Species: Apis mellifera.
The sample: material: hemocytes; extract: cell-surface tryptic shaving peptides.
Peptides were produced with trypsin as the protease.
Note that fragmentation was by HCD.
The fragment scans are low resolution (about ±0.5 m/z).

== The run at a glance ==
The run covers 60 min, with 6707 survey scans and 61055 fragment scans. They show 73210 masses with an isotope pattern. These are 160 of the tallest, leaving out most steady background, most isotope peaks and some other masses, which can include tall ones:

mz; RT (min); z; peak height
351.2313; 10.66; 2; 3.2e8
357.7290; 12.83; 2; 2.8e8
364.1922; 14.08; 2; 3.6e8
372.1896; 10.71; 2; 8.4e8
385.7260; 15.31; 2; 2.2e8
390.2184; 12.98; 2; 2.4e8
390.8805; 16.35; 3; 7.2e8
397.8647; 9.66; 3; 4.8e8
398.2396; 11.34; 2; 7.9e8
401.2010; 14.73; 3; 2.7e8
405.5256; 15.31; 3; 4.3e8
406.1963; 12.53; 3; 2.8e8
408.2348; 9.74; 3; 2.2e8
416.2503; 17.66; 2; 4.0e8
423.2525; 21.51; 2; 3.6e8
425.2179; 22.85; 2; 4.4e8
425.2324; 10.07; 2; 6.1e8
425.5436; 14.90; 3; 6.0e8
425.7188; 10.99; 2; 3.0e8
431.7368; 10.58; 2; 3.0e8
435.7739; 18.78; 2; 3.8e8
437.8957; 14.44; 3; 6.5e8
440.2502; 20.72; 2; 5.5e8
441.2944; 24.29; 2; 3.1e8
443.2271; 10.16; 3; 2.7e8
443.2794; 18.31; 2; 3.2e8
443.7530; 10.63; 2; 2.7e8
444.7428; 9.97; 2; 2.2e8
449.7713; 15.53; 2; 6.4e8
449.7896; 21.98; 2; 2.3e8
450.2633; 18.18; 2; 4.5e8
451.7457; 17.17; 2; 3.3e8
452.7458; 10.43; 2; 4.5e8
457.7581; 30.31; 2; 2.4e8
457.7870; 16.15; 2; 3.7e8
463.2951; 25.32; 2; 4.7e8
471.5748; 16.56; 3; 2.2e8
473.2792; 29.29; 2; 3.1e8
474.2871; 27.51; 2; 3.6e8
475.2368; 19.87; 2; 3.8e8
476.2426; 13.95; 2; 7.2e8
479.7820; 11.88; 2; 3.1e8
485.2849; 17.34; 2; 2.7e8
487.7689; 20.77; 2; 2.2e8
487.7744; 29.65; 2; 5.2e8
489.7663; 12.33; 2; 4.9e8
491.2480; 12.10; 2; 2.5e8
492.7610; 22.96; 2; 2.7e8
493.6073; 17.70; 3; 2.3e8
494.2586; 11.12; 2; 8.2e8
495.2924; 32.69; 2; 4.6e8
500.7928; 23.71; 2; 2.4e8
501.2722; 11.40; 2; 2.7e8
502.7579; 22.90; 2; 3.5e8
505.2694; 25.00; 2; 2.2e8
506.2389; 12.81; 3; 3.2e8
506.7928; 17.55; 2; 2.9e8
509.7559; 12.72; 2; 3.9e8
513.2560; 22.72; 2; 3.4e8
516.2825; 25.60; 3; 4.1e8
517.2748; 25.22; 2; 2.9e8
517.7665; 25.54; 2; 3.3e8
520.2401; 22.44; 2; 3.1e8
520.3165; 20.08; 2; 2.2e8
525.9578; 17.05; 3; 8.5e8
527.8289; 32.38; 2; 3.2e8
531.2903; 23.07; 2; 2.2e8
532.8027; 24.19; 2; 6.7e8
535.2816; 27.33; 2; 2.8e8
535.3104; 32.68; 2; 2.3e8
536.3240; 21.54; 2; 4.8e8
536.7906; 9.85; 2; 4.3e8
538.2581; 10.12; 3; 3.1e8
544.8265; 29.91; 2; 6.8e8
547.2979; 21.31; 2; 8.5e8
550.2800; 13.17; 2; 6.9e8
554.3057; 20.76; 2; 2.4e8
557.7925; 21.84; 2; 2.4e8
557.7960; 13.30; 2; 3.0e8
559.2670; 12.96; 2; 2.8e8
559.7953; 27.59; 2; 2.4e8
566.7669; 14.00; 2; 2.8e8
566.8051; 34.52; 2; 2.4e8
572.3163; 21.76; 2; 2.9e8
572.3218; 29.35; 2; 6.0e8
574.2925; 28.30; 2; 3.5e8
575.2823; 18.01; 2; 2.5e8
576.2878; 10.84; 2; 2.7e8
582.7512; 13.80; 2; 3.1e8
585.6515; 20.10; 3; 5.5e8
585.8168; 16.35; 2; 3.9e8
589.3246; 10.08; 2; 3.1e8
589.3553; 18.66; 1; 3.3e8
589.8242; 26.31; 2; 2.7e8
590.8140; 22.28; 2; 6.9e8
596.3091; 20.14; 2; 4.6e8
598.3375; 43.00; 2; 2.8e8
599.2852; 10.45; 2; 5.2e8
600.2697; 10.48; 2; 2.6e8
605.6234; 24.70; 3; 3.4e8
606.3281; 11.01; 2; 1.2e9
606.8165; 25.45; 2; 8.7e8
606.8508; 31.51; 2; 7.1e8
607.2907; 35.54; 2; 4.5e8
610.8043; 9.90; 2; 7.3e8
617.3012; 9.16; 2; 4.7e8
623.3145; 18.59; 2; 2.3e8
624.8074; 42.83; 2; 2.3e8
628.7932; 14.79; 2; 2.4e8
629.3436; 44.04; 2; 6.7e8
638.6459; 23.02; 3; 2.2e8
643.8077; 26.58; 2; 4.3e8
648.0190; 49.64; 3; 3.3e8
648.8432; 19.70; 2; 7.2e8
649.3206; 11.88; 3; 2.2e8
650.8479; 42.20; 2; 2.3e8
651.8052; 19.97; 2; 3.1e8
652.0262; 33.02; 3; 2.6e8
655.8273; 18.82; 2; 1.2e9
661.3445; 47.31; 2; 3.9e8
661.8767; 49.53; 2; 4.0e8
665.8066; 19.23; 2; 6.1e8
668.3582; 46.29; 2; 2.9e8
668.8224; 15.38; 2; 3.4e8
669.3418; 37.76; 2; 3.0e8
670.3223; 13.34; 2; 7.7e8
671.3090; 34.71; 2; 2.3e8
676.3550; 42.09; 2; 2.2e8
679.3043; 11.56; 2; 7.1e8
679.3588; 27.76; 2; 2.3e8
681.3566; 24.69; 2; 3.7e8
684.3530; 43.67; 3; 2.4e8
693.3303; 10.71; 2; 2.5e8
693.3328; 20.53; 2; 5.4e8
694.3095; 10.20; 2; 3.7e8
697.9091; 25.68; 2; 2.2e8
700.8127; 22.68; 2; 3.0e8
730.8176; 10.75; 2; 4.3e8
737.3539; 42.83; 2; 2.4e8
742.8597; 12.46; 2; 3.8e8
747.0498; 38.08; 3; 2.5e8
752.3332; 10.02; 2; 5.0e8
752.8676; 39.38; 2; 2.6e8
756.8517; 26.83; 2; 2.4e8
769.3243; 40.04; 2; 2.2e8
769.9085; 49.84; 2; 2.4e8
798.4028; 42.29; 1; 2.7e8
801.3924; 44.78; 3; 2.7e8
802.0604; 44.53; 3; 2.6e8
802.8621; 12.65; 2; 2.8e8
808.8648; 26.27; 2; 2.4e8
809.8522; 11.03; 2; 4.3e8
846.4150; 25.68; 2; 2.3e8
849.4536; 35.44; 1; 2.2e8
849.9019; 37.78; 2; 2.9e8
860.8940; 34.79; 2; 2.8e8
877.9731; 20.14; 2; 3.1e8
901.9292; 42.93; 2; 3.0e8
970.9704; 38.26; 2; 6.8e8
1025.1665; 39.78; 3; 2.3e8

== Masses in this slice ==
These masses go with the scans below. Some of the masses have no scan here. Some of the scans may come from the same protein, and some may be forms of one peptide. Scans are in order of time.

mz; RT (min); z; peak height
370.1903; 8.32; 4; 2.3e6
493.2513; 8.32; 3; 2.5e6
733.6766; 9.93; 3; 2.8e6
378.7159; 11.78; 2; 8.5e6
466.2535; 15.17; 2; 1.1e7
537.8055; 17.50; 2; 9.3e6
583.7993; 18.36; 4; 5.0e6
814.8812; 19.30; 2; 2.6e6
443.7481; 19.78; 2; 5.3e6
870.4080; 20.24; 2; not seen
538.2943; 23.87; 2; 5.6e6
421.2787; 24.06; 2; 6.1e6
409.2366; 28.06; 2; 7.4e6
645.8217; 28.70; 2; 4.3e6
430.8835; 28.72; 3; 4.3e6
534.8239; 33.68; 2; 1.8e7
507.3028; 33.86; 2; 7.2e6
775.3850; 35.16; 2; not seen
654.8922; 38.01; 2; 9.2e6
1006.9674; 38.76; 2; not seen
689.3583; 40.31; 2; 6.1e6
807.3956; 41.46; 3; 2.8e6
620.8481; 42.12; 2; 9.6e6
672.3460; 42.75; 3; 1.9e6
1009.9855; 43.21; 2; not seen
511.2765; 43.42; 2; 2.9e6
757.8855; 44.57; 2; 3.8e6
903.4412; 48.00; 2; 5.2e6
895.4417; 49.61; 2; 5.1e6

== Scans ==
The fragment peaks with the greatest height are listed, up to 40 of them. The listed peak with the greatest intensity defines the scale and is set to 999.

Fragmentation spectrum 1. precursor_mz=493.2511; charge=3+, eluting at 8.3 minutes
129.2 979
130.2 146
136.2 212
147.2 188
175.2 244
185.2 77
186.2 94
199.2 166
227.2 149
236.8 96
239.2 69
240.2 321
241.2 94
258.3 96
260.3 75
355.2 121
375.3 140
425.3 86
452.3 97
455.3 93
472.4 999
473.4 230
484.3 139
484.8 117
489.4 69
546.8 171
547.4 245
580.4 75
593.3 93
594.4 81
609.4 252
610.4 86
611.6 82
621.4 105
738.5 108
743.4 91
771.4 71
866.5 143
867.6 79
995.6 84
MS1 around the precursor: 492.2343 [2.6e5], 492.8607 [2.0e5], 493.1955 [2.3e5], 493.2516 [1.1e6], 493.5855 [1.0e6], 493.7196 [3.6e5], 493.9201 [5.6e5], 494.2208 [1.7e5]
Fragment assignments: y1 +R = 175.2, y3 +SL = 375.3, y4 +P = 472.4, y4²⁺ = 236.8, y5 +H = 609.4, y6 +E = 738.5, y7 +Q = 866.5, y8 +E = 995.6, y9²⁺ +P = 546.8, b2 +EQ = 258.3, y8-H2O²⁺ = 489.4, b2-H2O = 240.2, y4-NH3 or a4 = 455.3, y4 13C = 473.4, y5 13C = 610.4, y7 13C = 867.6
Best match: EQKPEQEHPSLR, 99%
Protein: Zinc finger protein-like 1 homolog (411081, A0A7M7R6X3)

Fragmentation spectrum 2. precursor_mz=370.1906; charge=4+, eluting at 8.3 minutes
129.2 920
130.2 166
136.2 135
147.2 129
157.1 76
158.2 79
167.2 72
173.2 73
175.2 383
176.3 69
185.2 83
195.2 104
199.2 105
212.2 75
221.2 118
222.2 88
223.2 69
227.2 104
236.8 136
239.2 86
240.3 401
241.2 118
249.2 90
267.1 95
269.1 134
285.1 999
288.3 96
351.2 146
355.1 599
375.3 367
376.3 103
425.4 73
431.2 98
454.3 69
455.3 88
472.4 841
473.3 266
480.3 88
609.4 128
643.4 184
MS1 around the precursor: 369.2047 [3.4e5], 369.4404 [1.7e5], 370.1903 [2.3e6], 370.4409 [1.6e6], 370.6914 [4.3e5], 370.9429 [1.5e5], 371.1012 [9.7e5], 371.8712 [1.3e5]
The same neutral mass as scan 1, at another charge and at about the same time. The peaks in common include that scan's y1, y3, y4, y4²⁺ and y5.
Fragment assignments: y1 +R = 175.2, y2 +L = 288.3, y3 +S = 375.3, y4 +P = 472.4, y4²⁺ = 236.8, y5 +H = 609.4, y1-H2O = 157.1, y1-NH3 = 158.2, y4-H2O = 454.3, b2-H2O = 240.3, b11-H2O²⁺ = 643.4, y4-NH3 or a4 = 455.3, y3 13C = 376.3, y4 13C = 473.3
Best match: EQKPEQEHPSLR, 90%
Protein: Zinc finger protein-like 1 homolog (411081, A0A7M7R6X3)

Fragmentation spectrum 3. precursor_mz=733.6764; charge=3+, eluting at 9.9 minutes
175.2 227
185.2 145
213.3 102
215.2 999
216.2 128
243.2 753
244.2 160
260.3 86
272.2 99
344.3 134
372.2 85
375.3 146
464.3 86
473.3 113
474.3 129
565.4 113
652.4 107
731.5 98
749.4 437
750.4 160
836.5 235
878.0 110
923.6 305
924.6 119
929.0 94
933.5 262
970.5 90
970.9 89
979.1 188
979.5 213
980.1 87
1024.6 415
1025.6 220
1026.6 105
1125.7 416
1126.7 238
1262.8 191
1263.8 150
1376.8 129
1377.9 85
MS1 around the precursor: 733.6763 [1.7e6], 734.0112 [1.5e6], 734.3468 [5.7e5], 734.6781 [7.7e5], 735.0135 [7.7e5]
Fragment assignments: y1 +R = 175.2, y4 +TTS = 464.3, y5 +T = 565.4, y6 +S = 652.4, y7 +P = 749.4, y7²⁺ = 375.3, y8 +S = 836.5, y9 +S = 923.6, y10 +T = 1024.6, y11 +T = 1125.7, y12 +H = 1262.8, y13 +N = 1376.8, y16²⁺ +SYQ = 878.0, y18²⁺ +TT = 979.1, b2 +IE = 243.2, b3 +T = 344.3, y7-H2O = 731.5, a2 = 215.2, y7 13C = 750.4, y9 13C = 924.6, y10 13C = 1025.6, y11 13C = 1126.7, y12 13C = 1263.8, y13 13C = 1377.9
Best match: IETTSYQNHTTSSPSTTTSR, 99%
Protein: Zinc finger protein-like 1 homolog (411081, A0A7M7R6X3)

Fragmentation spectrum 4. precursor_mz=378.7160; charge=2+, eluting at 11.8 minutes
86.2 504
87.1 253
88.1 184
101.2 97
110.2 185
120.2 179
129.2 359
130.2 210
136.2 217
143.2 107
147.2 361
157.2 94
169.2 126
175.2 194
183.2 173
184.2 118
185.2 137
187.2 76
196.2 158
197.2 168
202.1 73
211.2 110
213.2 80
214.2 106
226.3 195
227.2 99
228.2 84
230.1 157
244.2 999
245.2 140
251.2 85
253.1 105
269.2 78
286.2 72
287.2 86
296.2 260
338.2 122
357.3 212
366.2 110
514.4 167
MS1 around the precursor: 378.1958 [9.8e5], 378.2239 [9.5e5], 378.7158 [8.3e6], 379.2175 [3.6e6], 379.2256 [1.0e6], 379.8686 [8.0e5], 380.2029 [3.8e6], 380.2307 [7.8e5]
Fragment assignments: y1 +K = 147.2, y2 +P = 244.2, y3 +L = 357.3, b2 +ND = 230.1, b3 +G = 287.2, y1-H2O = 129.2, y2-H2O = 226.3, b2-NH3 = 213.2, b3-H2O = 269.2, a2 = 202.1, imm(L/I) = 86.2
Best match: NDGILPK, 99%
Protein: 40S ribosomal protein S21 (551479, A0A7M7GNC7)

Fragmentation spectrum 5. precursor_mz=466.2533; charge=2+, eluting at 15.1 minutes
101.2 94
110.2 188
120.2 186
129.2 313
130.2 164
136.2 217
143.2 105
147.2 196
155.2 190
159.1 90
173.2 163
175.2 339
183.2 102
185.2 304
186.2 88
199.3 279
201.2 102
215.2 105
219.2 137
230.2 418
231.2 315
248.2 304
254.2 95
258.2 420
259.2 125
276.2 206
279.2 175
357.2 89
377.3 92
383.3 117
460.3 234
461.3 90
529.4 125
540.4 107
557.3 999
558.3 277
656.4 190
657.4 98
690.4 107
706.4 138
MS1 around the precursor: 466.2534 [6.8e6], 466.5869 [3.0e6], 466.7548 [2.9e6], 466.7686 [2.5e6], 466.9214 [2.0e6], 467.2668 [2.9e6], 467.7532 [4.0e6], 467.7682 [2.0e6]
Fragment assignments: y1 +R = 175.2, y4 +GVE = 460.3, y5 +P = 557.3, y5²⁺ = 279.2, y6 +V = 656.4, b2 +QF = 276.2, b5 +VPG = 529.4, y5-NH3 = 540.4, b2-H2O = 258.2, b3-H2O = 357.2, a1 = 101.2, a2 = 248.2, imm(F) = 120.2, y4 13C = 461.3, y5 13C = 558.3, y6 13C = 657.4
Best match: QFVPGVER, 99%
Protein: Elongation factor G, mitochondrial (411351, A0A7M7H4H6)

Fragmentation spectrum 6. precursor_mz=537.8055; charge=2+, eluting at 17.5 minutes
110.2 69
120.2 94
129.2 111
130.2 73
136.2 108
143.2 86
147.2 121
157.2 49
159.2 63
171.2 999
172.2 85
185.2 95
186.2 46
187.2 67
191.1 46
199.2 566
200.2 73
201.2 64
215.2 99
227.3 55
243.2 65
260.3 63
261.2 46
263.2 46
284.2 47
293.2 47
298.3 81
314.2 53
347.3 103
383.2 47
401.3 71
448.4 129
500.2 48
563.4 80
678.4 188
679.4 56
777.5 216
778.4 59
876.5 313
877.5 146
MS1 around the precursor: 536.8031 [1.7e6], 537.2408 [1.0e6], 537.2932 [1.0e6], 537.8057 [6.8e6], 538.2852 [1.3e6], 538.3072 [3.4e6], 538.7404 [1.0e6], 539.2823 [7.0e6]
Fragment assignments: y1 +K = 147.2, y2 +I = 260.3, y3 +S = 347.3, y4 +T = 448.4, y5 +D = 563.4, y6 +D = 678.4, y7 +V = 777.5, y8 +V = 876.5, b2 +VV = 199.2, b3 +V = 298.3, y1-H2O = 129.2, y2-NH3 = 243.2, a2 = 171.2, y6 13C = 679.4, y7 13C = 778.4, y8 13C = 877.5
Best match: VVVVDDTSIK, 99%
Protein: small monomeric GTPase (LOC408741, A0A7M7GVQ5)

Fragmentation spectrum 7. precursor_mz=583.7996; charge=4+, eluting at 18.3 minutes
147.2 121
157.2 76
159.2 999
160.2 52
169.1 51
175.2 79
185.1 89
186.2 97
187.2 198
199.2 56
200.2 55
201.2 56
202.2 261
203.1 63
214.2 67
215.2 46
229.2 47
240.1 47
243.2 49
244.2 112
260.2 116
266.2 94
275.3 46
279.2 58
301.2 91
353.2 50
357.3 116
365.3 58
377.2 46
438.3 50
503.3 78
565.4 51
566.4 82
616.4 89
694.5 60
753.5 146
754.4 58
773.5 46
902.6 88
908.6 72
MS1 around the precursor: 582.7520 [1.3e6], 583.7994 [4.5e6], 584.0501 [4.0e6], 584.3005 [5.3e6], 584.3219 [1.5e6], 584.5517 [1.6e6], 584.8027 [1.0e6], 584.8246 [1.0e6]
Fragment assignments: y1 +K = 147.2, y2 +Q = 275.3, y4 +NN = 503.3, y5 +L = 616.4, y6 +H = 753.5, y13²⁺ = 773.5, b2 +SV = 187.2, b5²⁺ +SNV = 244.2, b6²⁺ +N = 301.2, b2-H2O = 169.1, a2 = 159.2, y6 13C = 754.4
Best match: SVSNVNSVHTNINNVHLNNQK, 90%
Protein: Zinc finger protein-like 1 homolog (411081, A0A7M7R6X3)

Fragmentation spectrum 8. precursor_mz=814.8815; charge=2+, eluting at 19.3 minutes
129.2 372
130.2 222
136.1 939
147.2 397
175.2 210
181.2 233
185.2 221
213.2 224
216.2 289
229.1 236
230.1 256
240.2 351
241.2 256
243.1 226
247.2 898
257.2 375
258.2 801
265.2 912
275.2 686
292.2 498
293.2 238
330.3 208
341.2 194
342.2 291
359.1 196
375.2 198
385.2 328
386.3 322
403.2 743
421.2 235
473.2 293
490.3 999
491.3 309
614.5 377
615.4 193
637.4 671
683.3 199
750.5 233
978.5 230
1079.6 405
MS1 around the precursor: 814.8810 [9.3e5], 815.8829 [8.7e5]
Fragment assignments: y1 +K = 147.2, y2 +Q = 275.2, y4 +SQ = 490.3, y5 +F = 637.4, y6 +L = 750.5, y8 +NN = 978.5, y9 +T = 1079.6, b2 +EY = 293.2, b3 +Q = 421.2, y1-H2O = 129.2, y2-H2O = 257.2, y2-NH3 = 258.2, y3-H2O = 385.2, y4-NH3 = 473.2, a2 = 265.2, y3 or b3-H2O = 403.2, imm(Y) = 136.1, y4 13C = 491.3
Best match: EYQETNNLFSQQK, 99%
Protein: Elongation factor G, mitochondrial (411351, A0A7M7H4H6)

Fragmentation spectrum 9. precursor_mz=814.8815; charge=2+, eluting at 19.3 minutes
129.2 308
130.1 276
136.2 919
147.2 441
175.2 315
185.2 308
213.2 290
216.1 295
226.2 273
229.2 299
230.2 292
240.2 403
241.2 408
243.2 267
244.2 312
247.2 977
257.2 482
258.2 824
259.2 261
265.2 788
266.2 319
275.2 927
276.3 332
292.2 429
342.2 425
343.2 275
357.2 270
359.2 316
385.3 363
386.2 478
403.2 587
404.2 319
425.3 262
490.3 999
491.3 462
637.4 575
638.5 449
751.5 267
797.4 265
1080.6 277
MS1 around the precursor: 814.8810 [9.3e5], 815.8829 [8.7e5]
Same precursor as scan 8 and at about the same time. The peaks in common include scan 8's y1, y2, y4 and y5.
Fragment assignments: y1 +K = 147.2, y2 +Q = 275.2, y4 +SQ = 490.3, y5 +F = 637.4, y2-H2O = 257.2, y3-H2O = 385.3, a2 = 265.2, y3 or b3-H2O = 403.2, imm(Y) = 136.2
Best match: EYQETNNLFSQQK, 90%
Protein: Elongation factor G, mitochondrial (411351, A0A7M7H4H6)

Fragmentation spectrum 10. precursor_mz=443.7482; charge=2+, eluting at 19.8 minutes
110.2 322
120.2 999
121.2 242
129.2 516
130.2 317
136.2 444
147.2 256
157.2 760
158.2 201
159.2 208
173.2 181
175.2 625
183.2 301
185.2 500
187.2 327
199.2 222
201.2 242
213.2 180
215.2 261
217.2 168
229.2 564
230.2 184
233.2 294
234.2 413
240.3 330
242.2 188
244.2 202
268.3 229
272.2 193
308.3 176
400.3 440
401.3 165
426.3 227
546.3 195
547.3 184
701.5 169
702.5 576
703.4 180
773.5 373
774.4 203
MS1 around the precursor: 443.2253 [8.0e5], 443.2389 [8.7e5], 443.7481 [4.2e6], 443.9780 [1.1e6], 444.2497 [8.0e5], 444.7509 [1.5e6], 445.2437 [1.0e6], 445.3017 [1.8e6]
Fragment assignments: y1 +R = 175.2, y4 +NWA = 546.3, y6 +GV = 702.5, y7 +A = 773.5, b2 +LA = 185.2, b3 +G = 242.2, a2 or y1-H2O = 157.2, imm(W) = 159.2, y6 13C = 703.4, y7 13C = 774.4
Best match: LAGVNWAR, 98%
Protein: Zinc finger protein-like 1 homolog (411081, A0A7M7R6X3)

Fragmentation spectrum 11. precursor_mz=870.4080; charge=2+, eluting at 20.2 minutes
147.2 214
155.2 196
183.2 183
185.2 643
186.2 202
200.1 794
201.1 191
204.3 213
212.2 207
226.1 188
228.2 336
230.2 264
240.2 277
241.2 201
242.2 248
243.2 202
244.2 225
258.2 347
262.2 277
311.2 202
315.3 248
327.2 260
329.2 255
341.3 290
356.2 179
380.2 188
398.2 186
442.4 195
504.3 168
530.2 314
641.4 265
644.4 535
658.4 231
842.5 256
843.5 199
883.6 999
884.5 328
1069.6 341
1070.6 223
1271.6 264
Fragment assignments: y8 = 644.4, y11 +PAA = 883.6, y11²⁺ = 442.4, y12 +W = 1069.6, y14 +SD = 1271.6, b3 +ATG = 230.2, b4 +P = 327.2, b5 +A = 398.2, y4-NH3 = 329.2, b2-H2O = 155.2, b3-H2O = 212.2, b5-H2O = 380.2, y11 13C = 884.5, y12 13C = 1070.6
Best match: ATGPAASDWPAAPGSGGGGR, 90%
Protein: small monomeric GTPase (LOC408741, A0A7M7GVQ5)

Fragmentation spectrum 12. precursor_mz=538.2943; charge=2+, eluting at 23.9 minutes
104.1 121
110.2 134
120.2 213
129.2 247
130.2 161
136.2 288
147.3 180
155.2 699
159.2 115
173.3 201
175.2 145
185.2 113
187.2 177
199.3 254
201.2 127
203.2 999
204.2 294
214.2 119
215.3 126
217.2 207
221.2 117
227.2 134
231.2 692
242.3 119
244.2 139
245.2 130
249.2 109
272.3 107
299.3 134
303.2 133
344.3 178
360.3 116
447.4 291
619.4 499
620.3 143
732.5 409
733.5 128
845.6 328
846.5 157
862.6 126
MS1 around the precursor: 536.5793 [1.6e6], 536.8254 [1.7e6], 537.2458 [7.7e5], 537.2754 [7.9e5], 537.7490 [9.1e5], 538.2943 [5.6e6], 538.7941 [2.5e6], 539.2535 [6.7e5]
Fragment assignments: y1 +K = 147.3, y2 +G = 204.2, y3 +V = 303.2, y4 +G = 360.3, y5 +S = 447.4, y7 +GD = 619.4, y8 +L = 732.5, y9 +L = 845.6, b2 +VM = 231.2, b3 +L = 344.3, y1-H2O = 129.2, y2-NH3 = 187.2, a2 = 203.2, imm(M) = 104.1, y7 13C = 620.3, y8 13C = 733.5, y9 13C = 846.5
Best match: VMLLGDSGVGK, 99%
Protein: small monomeric GTPase (LOC408741, A0A7M7GVQ5)

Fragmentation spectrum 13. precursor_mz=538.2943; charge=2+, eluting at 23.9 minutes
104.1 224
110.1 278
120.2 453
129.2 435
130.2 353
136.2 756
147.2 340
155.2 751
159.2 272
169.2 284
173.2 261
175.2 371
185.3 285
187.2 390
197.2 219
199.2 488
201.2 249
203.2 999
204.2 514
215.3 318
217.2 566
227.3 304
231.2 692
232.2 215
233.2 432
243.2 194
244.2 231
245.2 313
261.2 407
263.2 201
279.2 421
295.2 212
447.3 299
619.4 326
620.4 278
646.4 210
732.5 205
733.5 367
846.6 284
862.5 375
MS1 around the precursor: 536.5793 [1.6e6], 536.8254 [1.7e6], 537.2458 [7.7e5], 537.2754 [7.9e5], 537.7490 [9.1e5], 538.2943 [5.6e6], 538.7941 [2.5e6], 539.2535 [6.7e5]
Same precursor as scan 12 and at about the same time. Recurring here: that scan's b2, y1, y5, y7 and y8.
Fragment assignments: y1 +K = 147.2, y5 = 447.3, y7 +GD = 619.4, y8 +L = 732.5, b2 +VM = 231.2, y1-H2O = 129.2, a2 = 203.2, imm(M) = 104.1
Best match: VMLLGDSGVGK, 98%
Protein: small monomeric GTPase (LOC408741, A0A7M7GVQ5)

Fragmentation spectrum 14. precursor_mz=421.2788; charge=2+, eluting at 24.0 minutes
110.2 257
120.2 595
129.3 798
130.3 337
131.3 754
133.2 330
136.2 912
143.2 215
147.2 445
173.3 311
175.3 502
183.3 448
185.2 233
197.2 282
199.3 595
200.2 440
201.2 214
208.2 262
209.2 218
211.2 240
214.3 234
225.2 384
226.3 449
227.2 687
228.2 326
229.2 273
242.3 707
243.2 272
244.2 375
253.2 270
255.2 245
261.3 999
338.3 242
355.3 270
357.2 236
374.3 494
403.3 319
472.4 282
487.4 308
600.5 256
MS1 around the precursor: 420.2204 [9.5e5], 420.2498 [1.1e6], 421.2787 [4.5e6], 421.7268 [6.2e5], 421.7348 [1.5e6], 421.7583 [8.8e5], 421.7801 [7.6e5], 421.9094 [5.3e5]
Fragment assignments: y1 +K = 147.2, y2 +N = 261.3, y3 +L = 374.3, y4 +L = 487.4, y5 +I = 600.5, b2 +LQ = 242.3, b3 +I = 355.3, y3-NH3 = 357.2, b2-NH3 = 225.2, b3-NH3 = 338.3, a2 = 214.3, y4²⁺ or y2-NH3 = 244.2
Best match: LQILLNK, 90% or LQILINK, 5%
The sequence fits with Ile and with Leu.
Protein: Uncharacterized protein LOC412196 (LOC412196, A0A7M7R7X5)

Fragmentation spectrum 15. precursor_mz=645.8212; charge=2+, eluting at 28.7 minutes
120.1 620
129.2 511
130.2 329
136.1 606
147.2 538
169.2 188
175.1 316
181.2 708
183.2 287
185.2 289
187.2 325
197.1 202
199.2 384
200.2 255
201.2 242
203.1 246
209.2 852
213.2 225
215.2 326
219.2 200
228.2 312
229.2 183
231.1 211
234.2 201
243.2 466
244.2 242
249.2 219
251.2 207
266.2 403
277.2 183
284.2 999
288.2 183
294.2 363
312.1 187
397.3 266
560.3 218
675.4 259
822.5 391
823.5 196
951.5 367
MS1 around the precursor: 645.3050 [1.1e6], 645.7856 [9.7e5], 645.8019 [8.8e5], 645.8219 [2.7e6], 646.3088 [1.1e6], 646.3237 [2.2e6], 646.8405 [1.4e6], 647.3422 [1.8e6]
Fragment assignments: y1 +K = 147.2, y2 +H = 284.2, y3 +L = 397.3, y4 +Y = 560.3, y5 +D = 675.4, y6 +F = 822.5, y7 +E = 951.5, y1-H2O = 129.2, y2-H2O = 266.2, b2-H2O = 209.2, a2 = 199.2, a3 = 312.1, imm(F) = 120.1, imm(Y) = 136.1, y6 13C = 823.5
Best match: EPIEFDYLHK, 99%
Protein: Elongation factor G, mitochondrial (411351, A0A7M7H4H6)

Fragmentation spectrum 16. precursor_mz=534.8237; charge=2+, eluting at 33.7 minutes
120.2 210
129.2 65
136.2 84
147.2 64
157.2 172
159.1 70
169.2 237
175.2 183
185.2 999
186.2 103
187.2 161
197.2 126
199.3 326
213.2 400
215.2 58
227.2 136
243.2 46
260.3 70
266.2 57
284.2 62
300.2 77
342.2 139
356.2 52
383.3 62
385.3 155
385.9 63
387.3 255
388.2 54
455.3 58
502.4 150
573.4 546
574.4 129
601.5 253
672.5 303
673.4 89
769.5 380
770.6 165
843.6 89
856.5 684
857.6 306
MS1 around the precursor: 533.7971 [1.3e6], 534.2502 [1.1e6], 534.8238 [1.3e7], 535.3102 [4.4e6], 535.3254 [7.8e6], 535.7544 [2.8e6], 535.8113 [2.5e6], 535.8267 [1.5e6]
Fragment assignments: y1 +R = 175.2, y3 +VL = 387.3, y4 +D = 502.4, y5 +A = 573.4, y6 +V = 672.5, y7 +P = 769.5, y7²⁺ = 385.3, y8 +S = 856.5, b2 +LV = 213.2, b3 +S = 300.2, y1-H2O = 157.2, a2 = 185.2, y3 13C = 388.2, y5 13C = 574.4, y6 13C = 673.4, y7 13C = 770.6, y8 13C = 857.6
Best match: LVSPVADVLR, 99%
Protein: Zinc finger protein-like 1 homolog (411081, A0A7M7R6X3)

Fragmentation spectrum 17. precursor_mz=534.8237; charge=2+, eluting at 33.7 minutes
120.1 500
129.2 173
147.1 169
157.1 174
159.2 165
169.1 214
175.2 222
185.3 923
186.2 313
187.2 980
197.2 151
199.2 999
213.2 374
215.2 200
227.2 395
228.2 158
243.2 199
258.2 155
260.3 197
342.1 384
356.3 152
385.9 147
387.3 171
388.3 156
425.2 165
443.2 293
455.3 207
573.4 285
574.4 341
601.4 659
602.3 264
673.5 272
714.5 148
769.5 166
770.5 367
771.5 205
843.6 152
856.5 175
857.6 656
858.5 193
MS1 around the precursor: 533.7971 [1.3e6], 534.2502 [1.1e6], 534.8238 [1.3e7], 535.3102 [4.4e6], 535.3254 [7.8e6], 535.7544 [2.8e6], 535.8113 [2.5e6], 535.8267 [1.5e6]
The same precursor as scan 16 and at about the same time. Recurring here: that scan's b2, y1, y3, y5, y7 and y8.
Fragment assignments: y1 +R = 175.2, y3 +VL = 387.3, y5 +AD = 573.4, y7 +PV = 769.5, y8 +S = 856.5, b2 +LV = 213.2, y1-H2O = 157.1, a2 = 185.3
Best match: LVSPVADVLR, 90%
Protein: Zinc finger protein-like 1 homolog (411081, A0A7M7R6X3)

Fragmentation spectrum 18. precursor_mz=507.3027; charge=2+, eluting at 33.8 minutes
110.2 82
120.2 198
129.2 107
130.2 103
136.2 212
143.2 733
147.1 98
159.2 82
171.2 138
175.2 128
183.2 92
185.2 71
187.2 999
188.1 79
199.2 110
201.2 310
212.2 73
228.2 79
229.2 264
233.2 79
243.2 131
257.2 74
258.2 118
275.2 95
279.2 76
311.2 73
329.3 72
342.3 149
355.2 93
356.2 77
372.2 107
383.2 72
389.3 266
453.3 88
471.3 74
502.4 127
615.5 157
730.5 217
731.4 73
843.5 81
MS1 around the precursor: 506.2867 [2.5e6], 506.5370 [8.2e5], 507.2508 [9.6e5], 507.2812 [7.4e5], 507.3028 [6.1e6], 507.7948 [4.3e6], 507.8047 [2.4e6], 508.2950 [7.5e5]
Fragment assignments: y1 +K = 147.1, y2 +Q = 275.2, y3 +N = 389.3, y4 +I = 502.4, y5 +L = 615.5, y6 +D = 730.5, y7 +I = 843.5, b2 +GI = 171.2, y1-H2O = 129.2, y2-H2O = 257.2, y2-NH3 = 258.2, y3-NH3 = 372.2, a2 = 143.2, y6 13C = 731.4
Best match: GIIDLINQK, 99%
Protein: Elongation factor G, mitochondrial (411351, A0A7M7H4H6)

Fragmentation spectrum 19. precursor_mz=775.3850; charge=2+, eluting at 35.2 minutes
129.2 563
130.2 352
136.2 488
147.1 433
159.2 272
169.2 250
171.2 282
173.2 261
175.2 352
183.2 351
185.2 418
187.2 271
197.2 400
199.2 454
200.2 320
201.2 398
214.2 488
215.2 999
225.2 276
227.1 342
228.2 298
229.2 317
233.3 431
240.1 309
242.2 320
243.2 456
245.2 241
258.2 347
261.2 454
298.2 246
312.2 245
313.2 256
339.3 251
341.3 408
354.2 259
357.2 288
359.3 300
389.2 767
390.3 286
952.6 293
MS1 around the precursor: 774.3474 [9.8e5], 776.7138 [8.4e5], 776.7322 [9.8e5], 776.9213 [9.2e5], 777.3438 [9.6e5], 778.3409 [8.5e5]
Fragment assignments: none made
Best match: unassigned

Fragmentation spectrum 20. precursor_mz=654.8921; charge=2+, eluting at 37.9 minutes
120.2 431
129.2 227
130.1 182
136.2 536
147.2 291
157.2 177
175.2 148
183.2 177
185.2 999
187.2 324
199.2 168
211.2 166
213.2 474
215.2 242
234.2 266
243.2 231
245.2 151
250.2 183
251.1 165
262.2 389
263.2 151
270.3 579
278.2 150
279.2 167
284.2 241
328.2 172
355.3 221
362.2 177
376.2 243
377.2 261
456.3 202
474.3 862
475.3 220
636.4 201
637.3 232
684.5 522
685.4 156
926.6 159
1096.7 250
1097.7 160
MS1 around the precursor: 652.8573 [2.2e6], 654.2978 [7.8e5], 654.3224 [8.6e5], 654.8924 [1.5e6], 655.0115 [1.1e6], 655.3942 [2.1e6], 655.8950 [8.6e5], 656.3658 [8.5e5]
Fragment assignments: y1 +K = 147.2, y3 +TE = 377.2, y4 +P = 474.3, y6 +PL = 684.5, y8 +LE = 926.6, y10 +GI = 1096.7, b2 +VI = 213.2, b3 +G = 270.3, y1-H2O = 129.2, y4-H2O = 456.3, a2 = 185.2, a4 = 355.3, y4 13C = 475.3, y6 13C = 685.4, y10 13C = 1097.7
Best match: VIGILEPLPTEK, 99%
Protein: Elongation factor G, mitochondrial (411351, A0A7M7H4H6)

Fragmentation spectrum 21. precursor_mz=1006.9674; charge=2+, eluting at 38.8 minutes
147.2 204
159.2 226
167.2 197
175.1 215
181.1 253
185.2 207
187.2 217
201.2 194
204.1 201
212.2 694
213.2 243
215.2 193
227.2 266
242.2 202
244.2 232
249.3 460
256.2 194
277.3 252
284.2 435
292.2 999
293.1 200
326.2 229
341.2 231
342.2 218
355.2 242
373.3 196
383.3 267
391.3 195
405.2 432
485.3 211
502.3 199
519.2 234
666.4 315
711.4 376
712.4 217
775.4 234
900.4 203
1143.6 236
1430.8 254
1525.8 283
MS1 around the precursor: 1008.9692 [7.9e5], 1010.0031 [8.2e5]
Fragment assignments: y1 +K = 147.2, y3 +ED = 391.3, y4 +Q = 519.2, y5 +F = 666.4, y7 +YA = 900.4, y9 +EN = 1143.6, y13 = 1525.8, b2 +YL = 277.3, y2-H2O = 244.2, y3-H2O = 373.3, y4-NH3 = 502.3, a2 = 249.3
Best match: YLPNPGEVENYAFQEDK, 99%
Protein: Elongation factor G, mitochondrial (411351, A0A7M7H4H6)

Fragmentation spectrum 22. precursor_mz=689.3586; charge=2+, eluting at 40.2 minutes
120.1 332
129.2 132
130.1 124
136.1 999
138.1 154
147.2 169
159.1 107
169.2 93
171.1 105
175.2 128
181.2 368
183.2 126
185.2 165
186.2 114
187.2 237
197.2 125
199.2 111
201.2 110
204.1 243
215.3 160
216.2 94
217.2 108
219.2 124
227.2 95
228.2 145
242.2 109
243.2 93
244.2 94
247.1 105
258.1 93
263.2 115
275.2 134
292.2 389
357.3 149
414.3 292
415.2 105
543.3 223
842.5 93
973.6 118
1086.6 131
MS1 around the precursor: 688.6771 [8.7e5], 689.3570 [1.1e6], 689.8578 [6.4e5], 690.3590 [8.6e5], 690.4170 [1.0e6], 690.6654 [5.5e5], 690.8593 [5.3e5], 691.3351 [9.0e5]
Fragment assignments: y1 +K = 147.2, y3 +PL = 357.3, y4 +G = 414.3, y5 +E = 543.3, y8 +DAI = 842.5, y9 +M = 973.6, y10 +I = 1086.6, b2 +YQ = 292.2, y1-H2O = 129.2, y2-H2O = 242.2, b2-NH3 = 275.2, y4 13C = 415.2
Best match: YQIMDAIEGPLK, 99%
Protein: Uncharacterized protein LOC412196 (LOC412196, A0A7M7R7X5)

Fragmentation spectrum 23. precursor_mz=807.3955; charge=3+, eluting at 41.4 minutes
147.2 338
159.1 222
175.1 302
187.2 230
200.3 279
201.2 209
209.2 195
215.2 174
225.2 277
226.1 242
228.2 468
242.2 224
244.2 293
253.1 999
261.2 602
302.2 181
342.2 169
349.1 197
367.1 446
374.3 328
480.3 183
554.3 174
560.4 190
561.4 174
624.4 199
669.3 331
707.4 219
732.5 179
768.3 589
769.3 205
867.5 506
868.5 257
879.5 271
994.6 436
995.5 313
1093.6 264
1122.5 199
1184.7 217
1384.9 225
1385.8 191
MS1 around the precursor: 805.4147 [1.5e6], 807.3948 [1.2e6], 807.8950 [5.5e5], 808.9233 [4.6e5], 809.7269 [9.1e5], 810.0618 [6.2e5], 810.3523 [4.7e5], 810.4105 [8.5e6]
Fragment assignments: y1 +R = 175.1, y6 = 732.5, y7 +F = 879.5, y8 +D = 994.6, y9 +V = 1093.6, y12 +PGH = 1384.9, b2 +DH = 253.1, b3 +N = 367.1, b4 +I = 480.3, b6 +NI = 707.4, b3-H2O = 349.1, a2 = 225.2, y8 13C = 995.5, y12 13C = 1385.8
Best match: DHNINIIDTPGHVDFTVEVER, 99%
Protein: Elongation factor G, mitochondrial (411351, A0A7M7H4H6)

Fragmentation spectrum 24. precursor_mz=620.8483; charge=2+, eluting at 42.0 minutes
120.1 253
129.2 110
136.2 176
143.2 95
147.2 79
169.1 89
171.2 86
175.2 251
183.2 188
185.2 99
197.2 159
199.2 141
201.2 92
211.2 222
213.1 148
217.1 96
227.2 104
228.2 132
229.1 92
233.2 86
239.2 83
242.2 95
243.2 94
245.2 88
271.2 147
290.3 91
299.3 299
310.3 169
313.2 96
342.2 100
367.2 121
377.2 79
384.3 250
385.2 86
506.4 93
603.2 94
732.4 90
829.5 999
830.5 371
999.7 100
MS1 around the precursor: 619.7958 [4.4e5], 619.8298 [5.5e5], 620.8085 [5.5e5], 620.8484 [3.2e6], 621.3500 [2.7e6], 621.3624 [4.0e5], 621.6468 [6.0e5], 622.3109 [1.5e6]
Fragment assignments: y1 +R = 175.2, y2 +D = 290.3, y4 +SE = 506.4, y6 +LL = 732.4, y7 +P = 829.5, y9 +GL = 999.7, b2 +AG = 129.2, b3 +L = 242.2, b4 +G = 299.3, a4 = 271.2, a5 = 384.3, y7 13C = 830.5
Best match: AGLGLPLLSEDR, 99%
Protein: Zinc finger protein-like 1 homolog (411081, A0A7M7R6X3)

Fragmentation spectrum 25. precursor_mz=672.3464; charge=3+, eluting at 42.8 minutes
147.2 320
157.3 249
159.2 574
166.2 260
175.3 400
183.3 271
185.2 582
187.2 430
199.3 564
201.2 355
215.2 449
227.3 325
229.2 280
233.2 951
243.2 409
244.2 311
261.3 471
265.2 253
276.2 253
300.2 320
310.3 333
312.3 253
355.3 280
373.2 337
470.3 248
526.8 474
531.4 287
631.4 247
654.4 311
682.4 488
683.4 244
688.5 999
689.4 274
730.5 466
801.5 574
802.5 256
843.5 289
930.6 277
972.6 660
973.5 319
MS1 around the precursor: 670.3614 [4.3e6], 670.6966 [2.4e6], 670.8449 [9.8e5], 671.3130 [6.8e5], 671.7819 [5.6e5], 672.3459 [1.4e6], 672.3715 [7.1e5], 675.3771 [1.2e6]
Fragment assignments: y1 +R = 175.3, y2 +T = 276.2, y5 +NIQ = 631.4, y6 +G = 688.5, y7 +L = 801.5, y8 +E = 930.6, b6 = 730.5, b7 +L = 843.5, b8 +E = 972.6, y1-H2O = 157.3, y6 13C = 689.4, y7 13C = 802.5, b8 13C = 973.5
Best match: RPSMEELELELGNIQTR, 99%
Protein: Uncharacterized protein LOC412196 (LOC412196, A0A7M7R7X5)

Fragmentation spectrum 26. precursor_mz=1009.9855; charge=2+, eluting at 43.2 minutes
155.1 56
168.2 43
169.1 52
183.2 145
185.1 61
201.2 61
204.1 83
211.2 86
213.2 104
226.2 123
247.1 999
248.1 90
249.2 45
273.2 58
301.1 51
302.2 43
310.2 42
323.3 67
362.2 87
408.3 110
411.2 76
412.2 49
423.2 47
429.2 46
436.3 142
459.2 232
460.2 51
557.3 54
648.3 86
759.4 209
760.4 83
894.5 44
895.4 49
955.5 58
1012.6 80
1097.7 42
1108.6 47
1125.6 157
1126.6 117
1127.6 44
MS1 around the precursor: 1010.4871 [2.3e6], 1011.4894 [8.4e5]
Fragment assignments: y2 +PM = 247.1, y3 +D = 362.2, y4 +P = 459.2, y9 = 894.5, b2 +HY = 301.1, b3 +Q = 429.2, b4 +Q = 557.3, b6 +SD = 759.4, b8 +PV = 955.5, b9 +G = 1012.6, b10 +L = 1125.6, b3-H2O = 411.2, b10-NH3 = 1108.6, a2 = 273.2, a10 = 1097.7, y4 13C = 460.2, b6 13C = 760.4, b10 13C = 1126.6
Best match: HYQQSDPVGLPGAPIPDPM, 99%
Protein: Uncharacterized protein LOC412196 (LOC412196, A0A7M7R7X5)

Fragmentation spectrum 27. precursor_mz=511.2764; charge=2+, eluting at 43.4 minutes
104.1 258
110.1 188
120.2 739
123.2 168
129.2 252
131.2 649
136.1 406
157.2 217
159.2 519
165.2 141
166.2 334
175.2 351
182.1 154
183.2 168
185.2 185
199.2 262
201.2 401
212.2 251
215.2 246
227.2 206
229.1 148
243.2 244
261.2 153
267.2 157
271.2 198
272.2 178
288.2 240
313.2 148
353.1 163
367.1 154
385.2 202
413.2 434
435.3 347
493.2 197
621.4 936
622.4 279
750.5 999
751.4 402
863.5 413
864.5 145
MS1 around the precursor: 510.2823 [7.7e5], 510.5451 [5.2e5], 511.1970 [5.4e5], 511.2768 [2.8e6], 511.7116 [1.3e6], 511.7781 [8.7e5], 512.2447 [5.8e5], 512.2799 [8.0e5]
Fragment assignments: y1 +R = 175.2, y2 +L = 288.2, y3 +F = 435.3, y4 +W = 621.4, y5 +E = 750.5, y6 +I = 863.5, b3 +SAI = 272.2, y1-H2O = 157.2, y2-NH3 = 271.2, a2 = 131.2, imm(F) = 120.2, y4 13C = 622.4, y5 13C = 751.4, y6 13C = 864.5
Best match: SAIEWFLR, 98%
Protein: Zinc finger protein-like 1 homolog (411081, A0A7M7R6X3)

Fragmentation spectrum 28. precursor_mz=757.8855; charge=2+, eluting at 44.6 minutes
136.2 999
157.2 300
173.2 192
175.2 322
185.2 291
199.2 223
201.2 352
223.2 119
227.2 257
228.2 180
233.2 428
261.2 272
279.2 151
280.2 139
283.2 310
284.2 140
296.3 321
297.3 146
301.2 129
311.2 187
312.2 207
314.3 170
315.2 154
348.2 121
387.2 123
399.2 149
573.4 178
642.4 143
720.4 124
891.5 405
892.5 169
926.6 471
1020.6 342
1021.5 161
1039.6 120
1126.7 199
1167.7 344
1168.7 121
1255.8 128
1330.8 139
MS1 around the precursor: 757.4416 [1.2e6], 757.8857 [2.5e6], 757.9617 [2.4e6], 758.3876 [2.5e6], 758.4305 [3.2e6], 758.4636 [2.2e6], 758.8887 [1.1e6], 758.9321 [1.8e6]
Fragment assignments: y1 +R = 175.2, y3 +IV = 387.2, y5 +GE = 573.4, y6 +F = 720.4, y8 +GN = 891.5, y9 +E = 1020.6, y10 +F = 1167.7, y11 +Y = 1330.8, b2 +AL = 185.2, b3 +Y = 348.2, a2 or y1-H2O = 157.2, imm(Y) = 136.2, y8 13C = 892.5, y9 13C = 1021.5, y10 13C = 1168.7
Best match: ALYFEGNFGEIVR, 99%
Protein: Elongation factor G, mitochondrial (411351, A0A7M7H4H6)

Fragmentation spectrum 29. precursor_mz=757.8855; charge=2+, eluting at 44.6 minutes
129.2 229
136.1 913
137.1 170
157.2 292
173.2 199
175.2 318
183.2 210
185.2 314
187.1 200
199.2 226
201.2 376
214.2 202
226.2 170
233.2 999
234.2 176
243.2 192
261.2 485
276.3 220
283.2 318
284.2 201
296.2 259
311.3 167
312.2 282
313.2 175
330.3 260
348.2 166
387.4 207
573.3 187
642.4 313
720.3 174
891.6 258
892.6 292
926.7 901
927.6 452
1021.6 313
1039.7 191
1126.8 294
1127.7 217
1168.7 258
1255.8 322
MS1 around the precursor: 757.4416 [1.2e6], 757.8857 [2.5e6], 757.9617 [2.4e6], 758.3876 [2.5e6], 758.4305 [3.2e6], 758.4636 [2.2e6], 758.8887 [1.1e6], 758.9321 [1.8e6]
The same precursor as scan 28 and at about the same time. Shared peaks include that scan's b2, b3, y1, y3, y5, y6 and y8.
Fragment assignments: y1 +R = 175.2, y3 +IV = 387.4, y5 +GE = 573.3, y6 +F = 720.3, y8 +GN = 891.6, b2 +AL = 185.2, b3 +Y = 348.2, b3-H2O = 330.3, a2 or y1-H2O = 157.2, imm(Y) = 136.1
Best match: ALYFEGNFGEIVR, 99%
Protein: Elongation factor G, mitochondrial (411351, A0A7M7H4H6)

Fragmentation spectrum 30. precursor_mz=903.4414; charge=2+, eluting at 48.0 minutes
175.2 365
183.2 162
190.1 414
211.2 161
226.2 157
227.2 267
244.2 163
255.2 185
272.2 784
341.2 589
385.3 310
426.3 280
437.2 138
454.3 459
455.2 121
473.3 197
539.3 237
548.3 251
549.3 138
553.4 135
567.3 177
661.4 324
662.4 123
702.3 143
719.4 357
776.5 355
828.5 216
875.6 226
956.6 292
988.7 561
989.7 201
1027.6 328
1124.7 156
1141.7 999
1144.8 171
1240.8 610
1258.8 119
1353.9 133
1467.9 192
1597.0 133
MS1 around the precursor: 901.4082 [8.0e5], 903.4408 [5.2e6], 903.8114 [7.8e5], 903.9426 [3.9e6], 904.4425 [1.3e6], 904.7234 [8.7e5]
Fragment assignments: y1 +R = 175.2, y2 +P = 272.2, y3 +I = 385.3, y5 +LY = 661.4, y6 +D = 776.5, y7 +V = 875.6, y8 +L = 988.7, y10 +GV = 1144.8, y11 +N = 1258.8, b1 +(ac)-M(ox) = 190.1, b6 = 719.4, y2-NH3 = 255.2, b6-NH3 = 702.3, b4 or y4 = 548.3, y8 13C = 989.7
Best match: (ac)-M(ox)ENDNGVLVDLYIPR, 99%
Protein: 40S ribosomal protein S21 (551479, A0A7M7GNC7)

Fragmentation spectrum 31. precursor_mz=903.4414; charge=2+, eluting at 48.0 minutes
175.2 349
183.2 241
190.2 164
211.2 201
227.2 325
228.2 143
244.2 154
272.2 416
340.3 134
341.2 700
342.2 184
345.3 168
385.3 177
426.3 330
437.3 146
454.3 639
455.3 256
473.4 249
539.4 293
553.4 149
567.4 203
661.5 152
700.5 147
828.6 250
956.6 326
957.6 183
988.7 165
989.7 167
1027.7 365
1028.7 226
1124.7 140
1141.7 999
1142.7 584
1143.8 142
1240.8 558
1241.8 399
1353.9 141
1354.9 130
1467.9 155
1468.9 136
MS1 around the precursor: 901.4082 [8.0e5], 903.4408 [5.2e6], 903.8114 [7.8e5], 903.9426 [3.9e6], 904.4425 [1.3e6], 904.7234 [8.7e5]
Same precursor as scan 30 and at about the same time. Shared peaks include that scan's b1, y1, y2, y3, y5 and y8.
Fragment assignments: y1 +R = 175.2, y2 +P = 272.2, y3 +I = 385.3, y5 +LY = 661.5, y8 +LVD = 988.7, b1 +(ac)-M(ox) = 190.2
Best match: (ac)-M(ox)ENDNGVLVDLYIPR, 90%
Protein: 40S ribosomal protein S21 (551479, A0A7M7GNC7)

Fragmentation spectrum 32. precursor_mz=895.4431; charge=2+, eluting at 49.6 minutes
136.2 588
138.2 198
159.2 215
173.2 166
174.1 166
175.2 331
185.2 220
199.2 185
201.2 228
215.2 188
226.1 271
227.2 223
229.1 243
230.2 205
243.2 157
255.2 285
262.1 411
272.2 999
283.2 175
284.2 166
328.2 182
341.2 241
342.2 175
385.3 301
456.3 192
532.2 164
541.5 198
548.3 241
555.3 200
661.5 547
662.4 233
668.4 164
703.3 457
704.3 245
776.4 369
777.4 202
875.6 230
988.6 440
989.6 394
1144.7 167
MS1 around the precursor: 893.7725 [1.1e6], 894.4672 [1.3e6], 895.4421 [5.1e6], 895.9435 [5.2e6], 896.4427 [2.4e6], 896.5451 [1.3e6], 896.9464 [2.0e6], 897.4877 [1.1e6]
Compared with scan 30, the neutral mass is about 16.00 Da lighter. The peaks in common include that scan's y1, y2, y3, y5, y6, y7, y8 and y10. Shifted by that mass: scan 30's b1 to 174.1, b6 to 703.3.
Fragment assignments: y1 +R = 175.2, y2 +P = 272.2, y3 +I = 385.3, y4 +Y = 548.3, y5 +L = 661.5, y6 +D = 776.4, y7 +V = 875.6, y8 +L = 988.6, y10 +GV = 1144.7, b1 +(ac)-M = 174.1, b4 +END = 532.2, b6 +NG = 703.3, y2-NH3 = 255.2, imm(Y) = 136.2, y5 13C = 662.4, b6 13C = 704.3, y6 13C = 777.4
Best match: (ac)-MENDNGVLVDLYIPR, 99%
Protein: 40S ribosomal protein S21 (551479, A0A7M7GNC7)

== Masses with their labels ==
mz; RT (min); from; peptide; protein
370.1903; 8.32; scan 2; EQKPEQEHPSLR; Zinc finger protein-like 1 homolog (A0A7M7R6X3)
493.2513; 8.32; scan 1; EQKPEQEHPSLR; Zinc finger protein-like 1 homolog (A0A7M7R6X3)
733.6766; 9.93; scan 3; IETTSYQNHTTSSPSTTTSR; Zinc finger protein-like 1 homolog (A0A7M7R6X3)
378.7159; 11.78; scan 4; NDGILPK; 40S ribosomal protein S21 (A0A7M7GNC7)
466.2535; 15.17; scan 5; QFVPGVER; Elongation factor G, mitochondrial (A0A7M7H4H6)
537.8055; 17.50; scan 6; VVVVDDTSIK; small monomeric GTPase (A0A7M7GVQ5)
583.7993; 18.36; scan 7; SVSNVNSVHTNINNVHLNNQK; Zinc finger protein-like 1 homolog (A0A7M7R6X3)
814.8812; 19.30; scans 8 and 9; EYQETNNLFSQQK; Elongation factor G, mitochondrial (A0A7M7H4H6)
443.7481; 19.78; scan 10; LAGVNWAR; Zinc finger protein-like 1 homolog (A0A7M7R6X3)
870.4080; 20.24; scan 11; ATGPAASDWPAAPGSGGGGR; small monomeric GTPase (A0A7M7GVQ5)
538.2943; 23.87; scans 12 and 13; VMLLGDSGVGK; small monomeric GTPase (A0A7M7GVQ5)
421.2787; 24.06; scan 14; LQILLNK; Uncharacterized protein LOC412196 (A0A7M7R7X5)
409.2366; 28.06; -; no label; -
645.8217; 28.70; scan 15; EPIEFDYLHK; Elongation factor G, mitochondrial (A0A7M7H4H6)
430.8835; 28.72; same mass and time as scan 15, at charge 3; EPIEFDYLHK; Elongation factor G, mitochondrial (A0A7M7H4H6)
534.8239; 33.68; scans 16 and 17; LVSPVADVLR; Zinc finger protein-like 1 homolog (A0A7M7R6X3)
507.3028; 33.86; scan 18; GIIDLINQK; Elongation factor G, mitochondrial (A0A7M7H4H6)
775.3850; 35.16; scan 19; no label; -
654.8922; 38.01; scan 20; VIGILEPLPTEK; Elongation factor G, mitochondrial (A0A7M7H4H6)
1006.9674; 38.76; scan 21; YLPNPGEVENYAFQEDK; Elongation factor G, mitochondrial (A0A7M7H4H6)
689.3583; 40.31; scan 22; YQIMDAIEGPLK; Uncharacterized protein LOC412196 (A0A7M7R7X5)
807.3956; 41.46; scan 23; DHNINIIDTPGHVDFTVEVER; Elongation factor G, mitochondrial (A0A7M7H4H6)
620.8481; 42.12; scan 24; AGLGLPLLSEDR; Zinc finger protein-like 1 homolog (A0A7M7R6X3)
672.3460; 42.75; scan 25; RPSMEELELELGNIQTR; Uncharacterized protein LOC412196 (A0A7M7R7X5)
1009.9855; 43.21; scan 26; HYQQSDPVGLPGAPIPDPM; Uncharacterized protein LOC412196 (A0A7M7R7X5)
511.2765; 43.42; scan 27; SAIEWFLR; Zinc finger protein-like 1 homolog (A0A7M7R6X3)
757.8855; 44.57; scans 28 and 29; ALYFEGNFGEIVR; Elongation factor G, mitochondrial (A0A7M7H4H6)
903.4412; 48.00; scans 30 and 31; (ac)-M(ox)ENDNGVLVDLYIPR; 40S ribosomal protein S21 (A0A7M7GNC7)
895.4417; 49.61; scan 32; (ac)-MENDNGVLVDLYIPR; 40S ribosomal protein S21 (A0A7M7GNC7)

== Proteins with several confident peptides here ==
- Scans 1, 2, 3, 7, 10, 16, 17, 24 and 27: 7 peptides of Zinc finger protein-like 1 homolog (411081, A0A7M7R6X3). These scans cover residues 110-119, 122-194 and 241-248 of its 320 residues.
- Scans 4, 30, 31 and 32: 2 peptides of 40S ribosomal protein S21 (551479, A0A7M7GNC7). These scans cover residues 1-15 and 75-81 of its 83 residues.
- Scans 5, 8, 9, 15, 18, 20, 21, 23, 28 and 29: 8 peptides of Elongation factor G, mitochondrial (411351, A0A7M7H4H6). These scans cover residues 113-133, 213-234, 316-332, 528-537, 549-560, 578-585 and 731-743 of its 744 residues.
- Scans 6, 11, 12 and 13: 3 peptides of small monomeric GTPase (LOC408741, A0A7M7GVQ5). These scans cover residues 22-41, 91-101 and 130-139 of its 286 residues.
- Scans 14, 22, 25 and 26: 4 peptides of Uncharacterized protein LOC412196 (LOC412196, A0A7M7R7X5). These scans cover residues 51-69, 353-369, 393-404 and 407-413 of its 466 residues.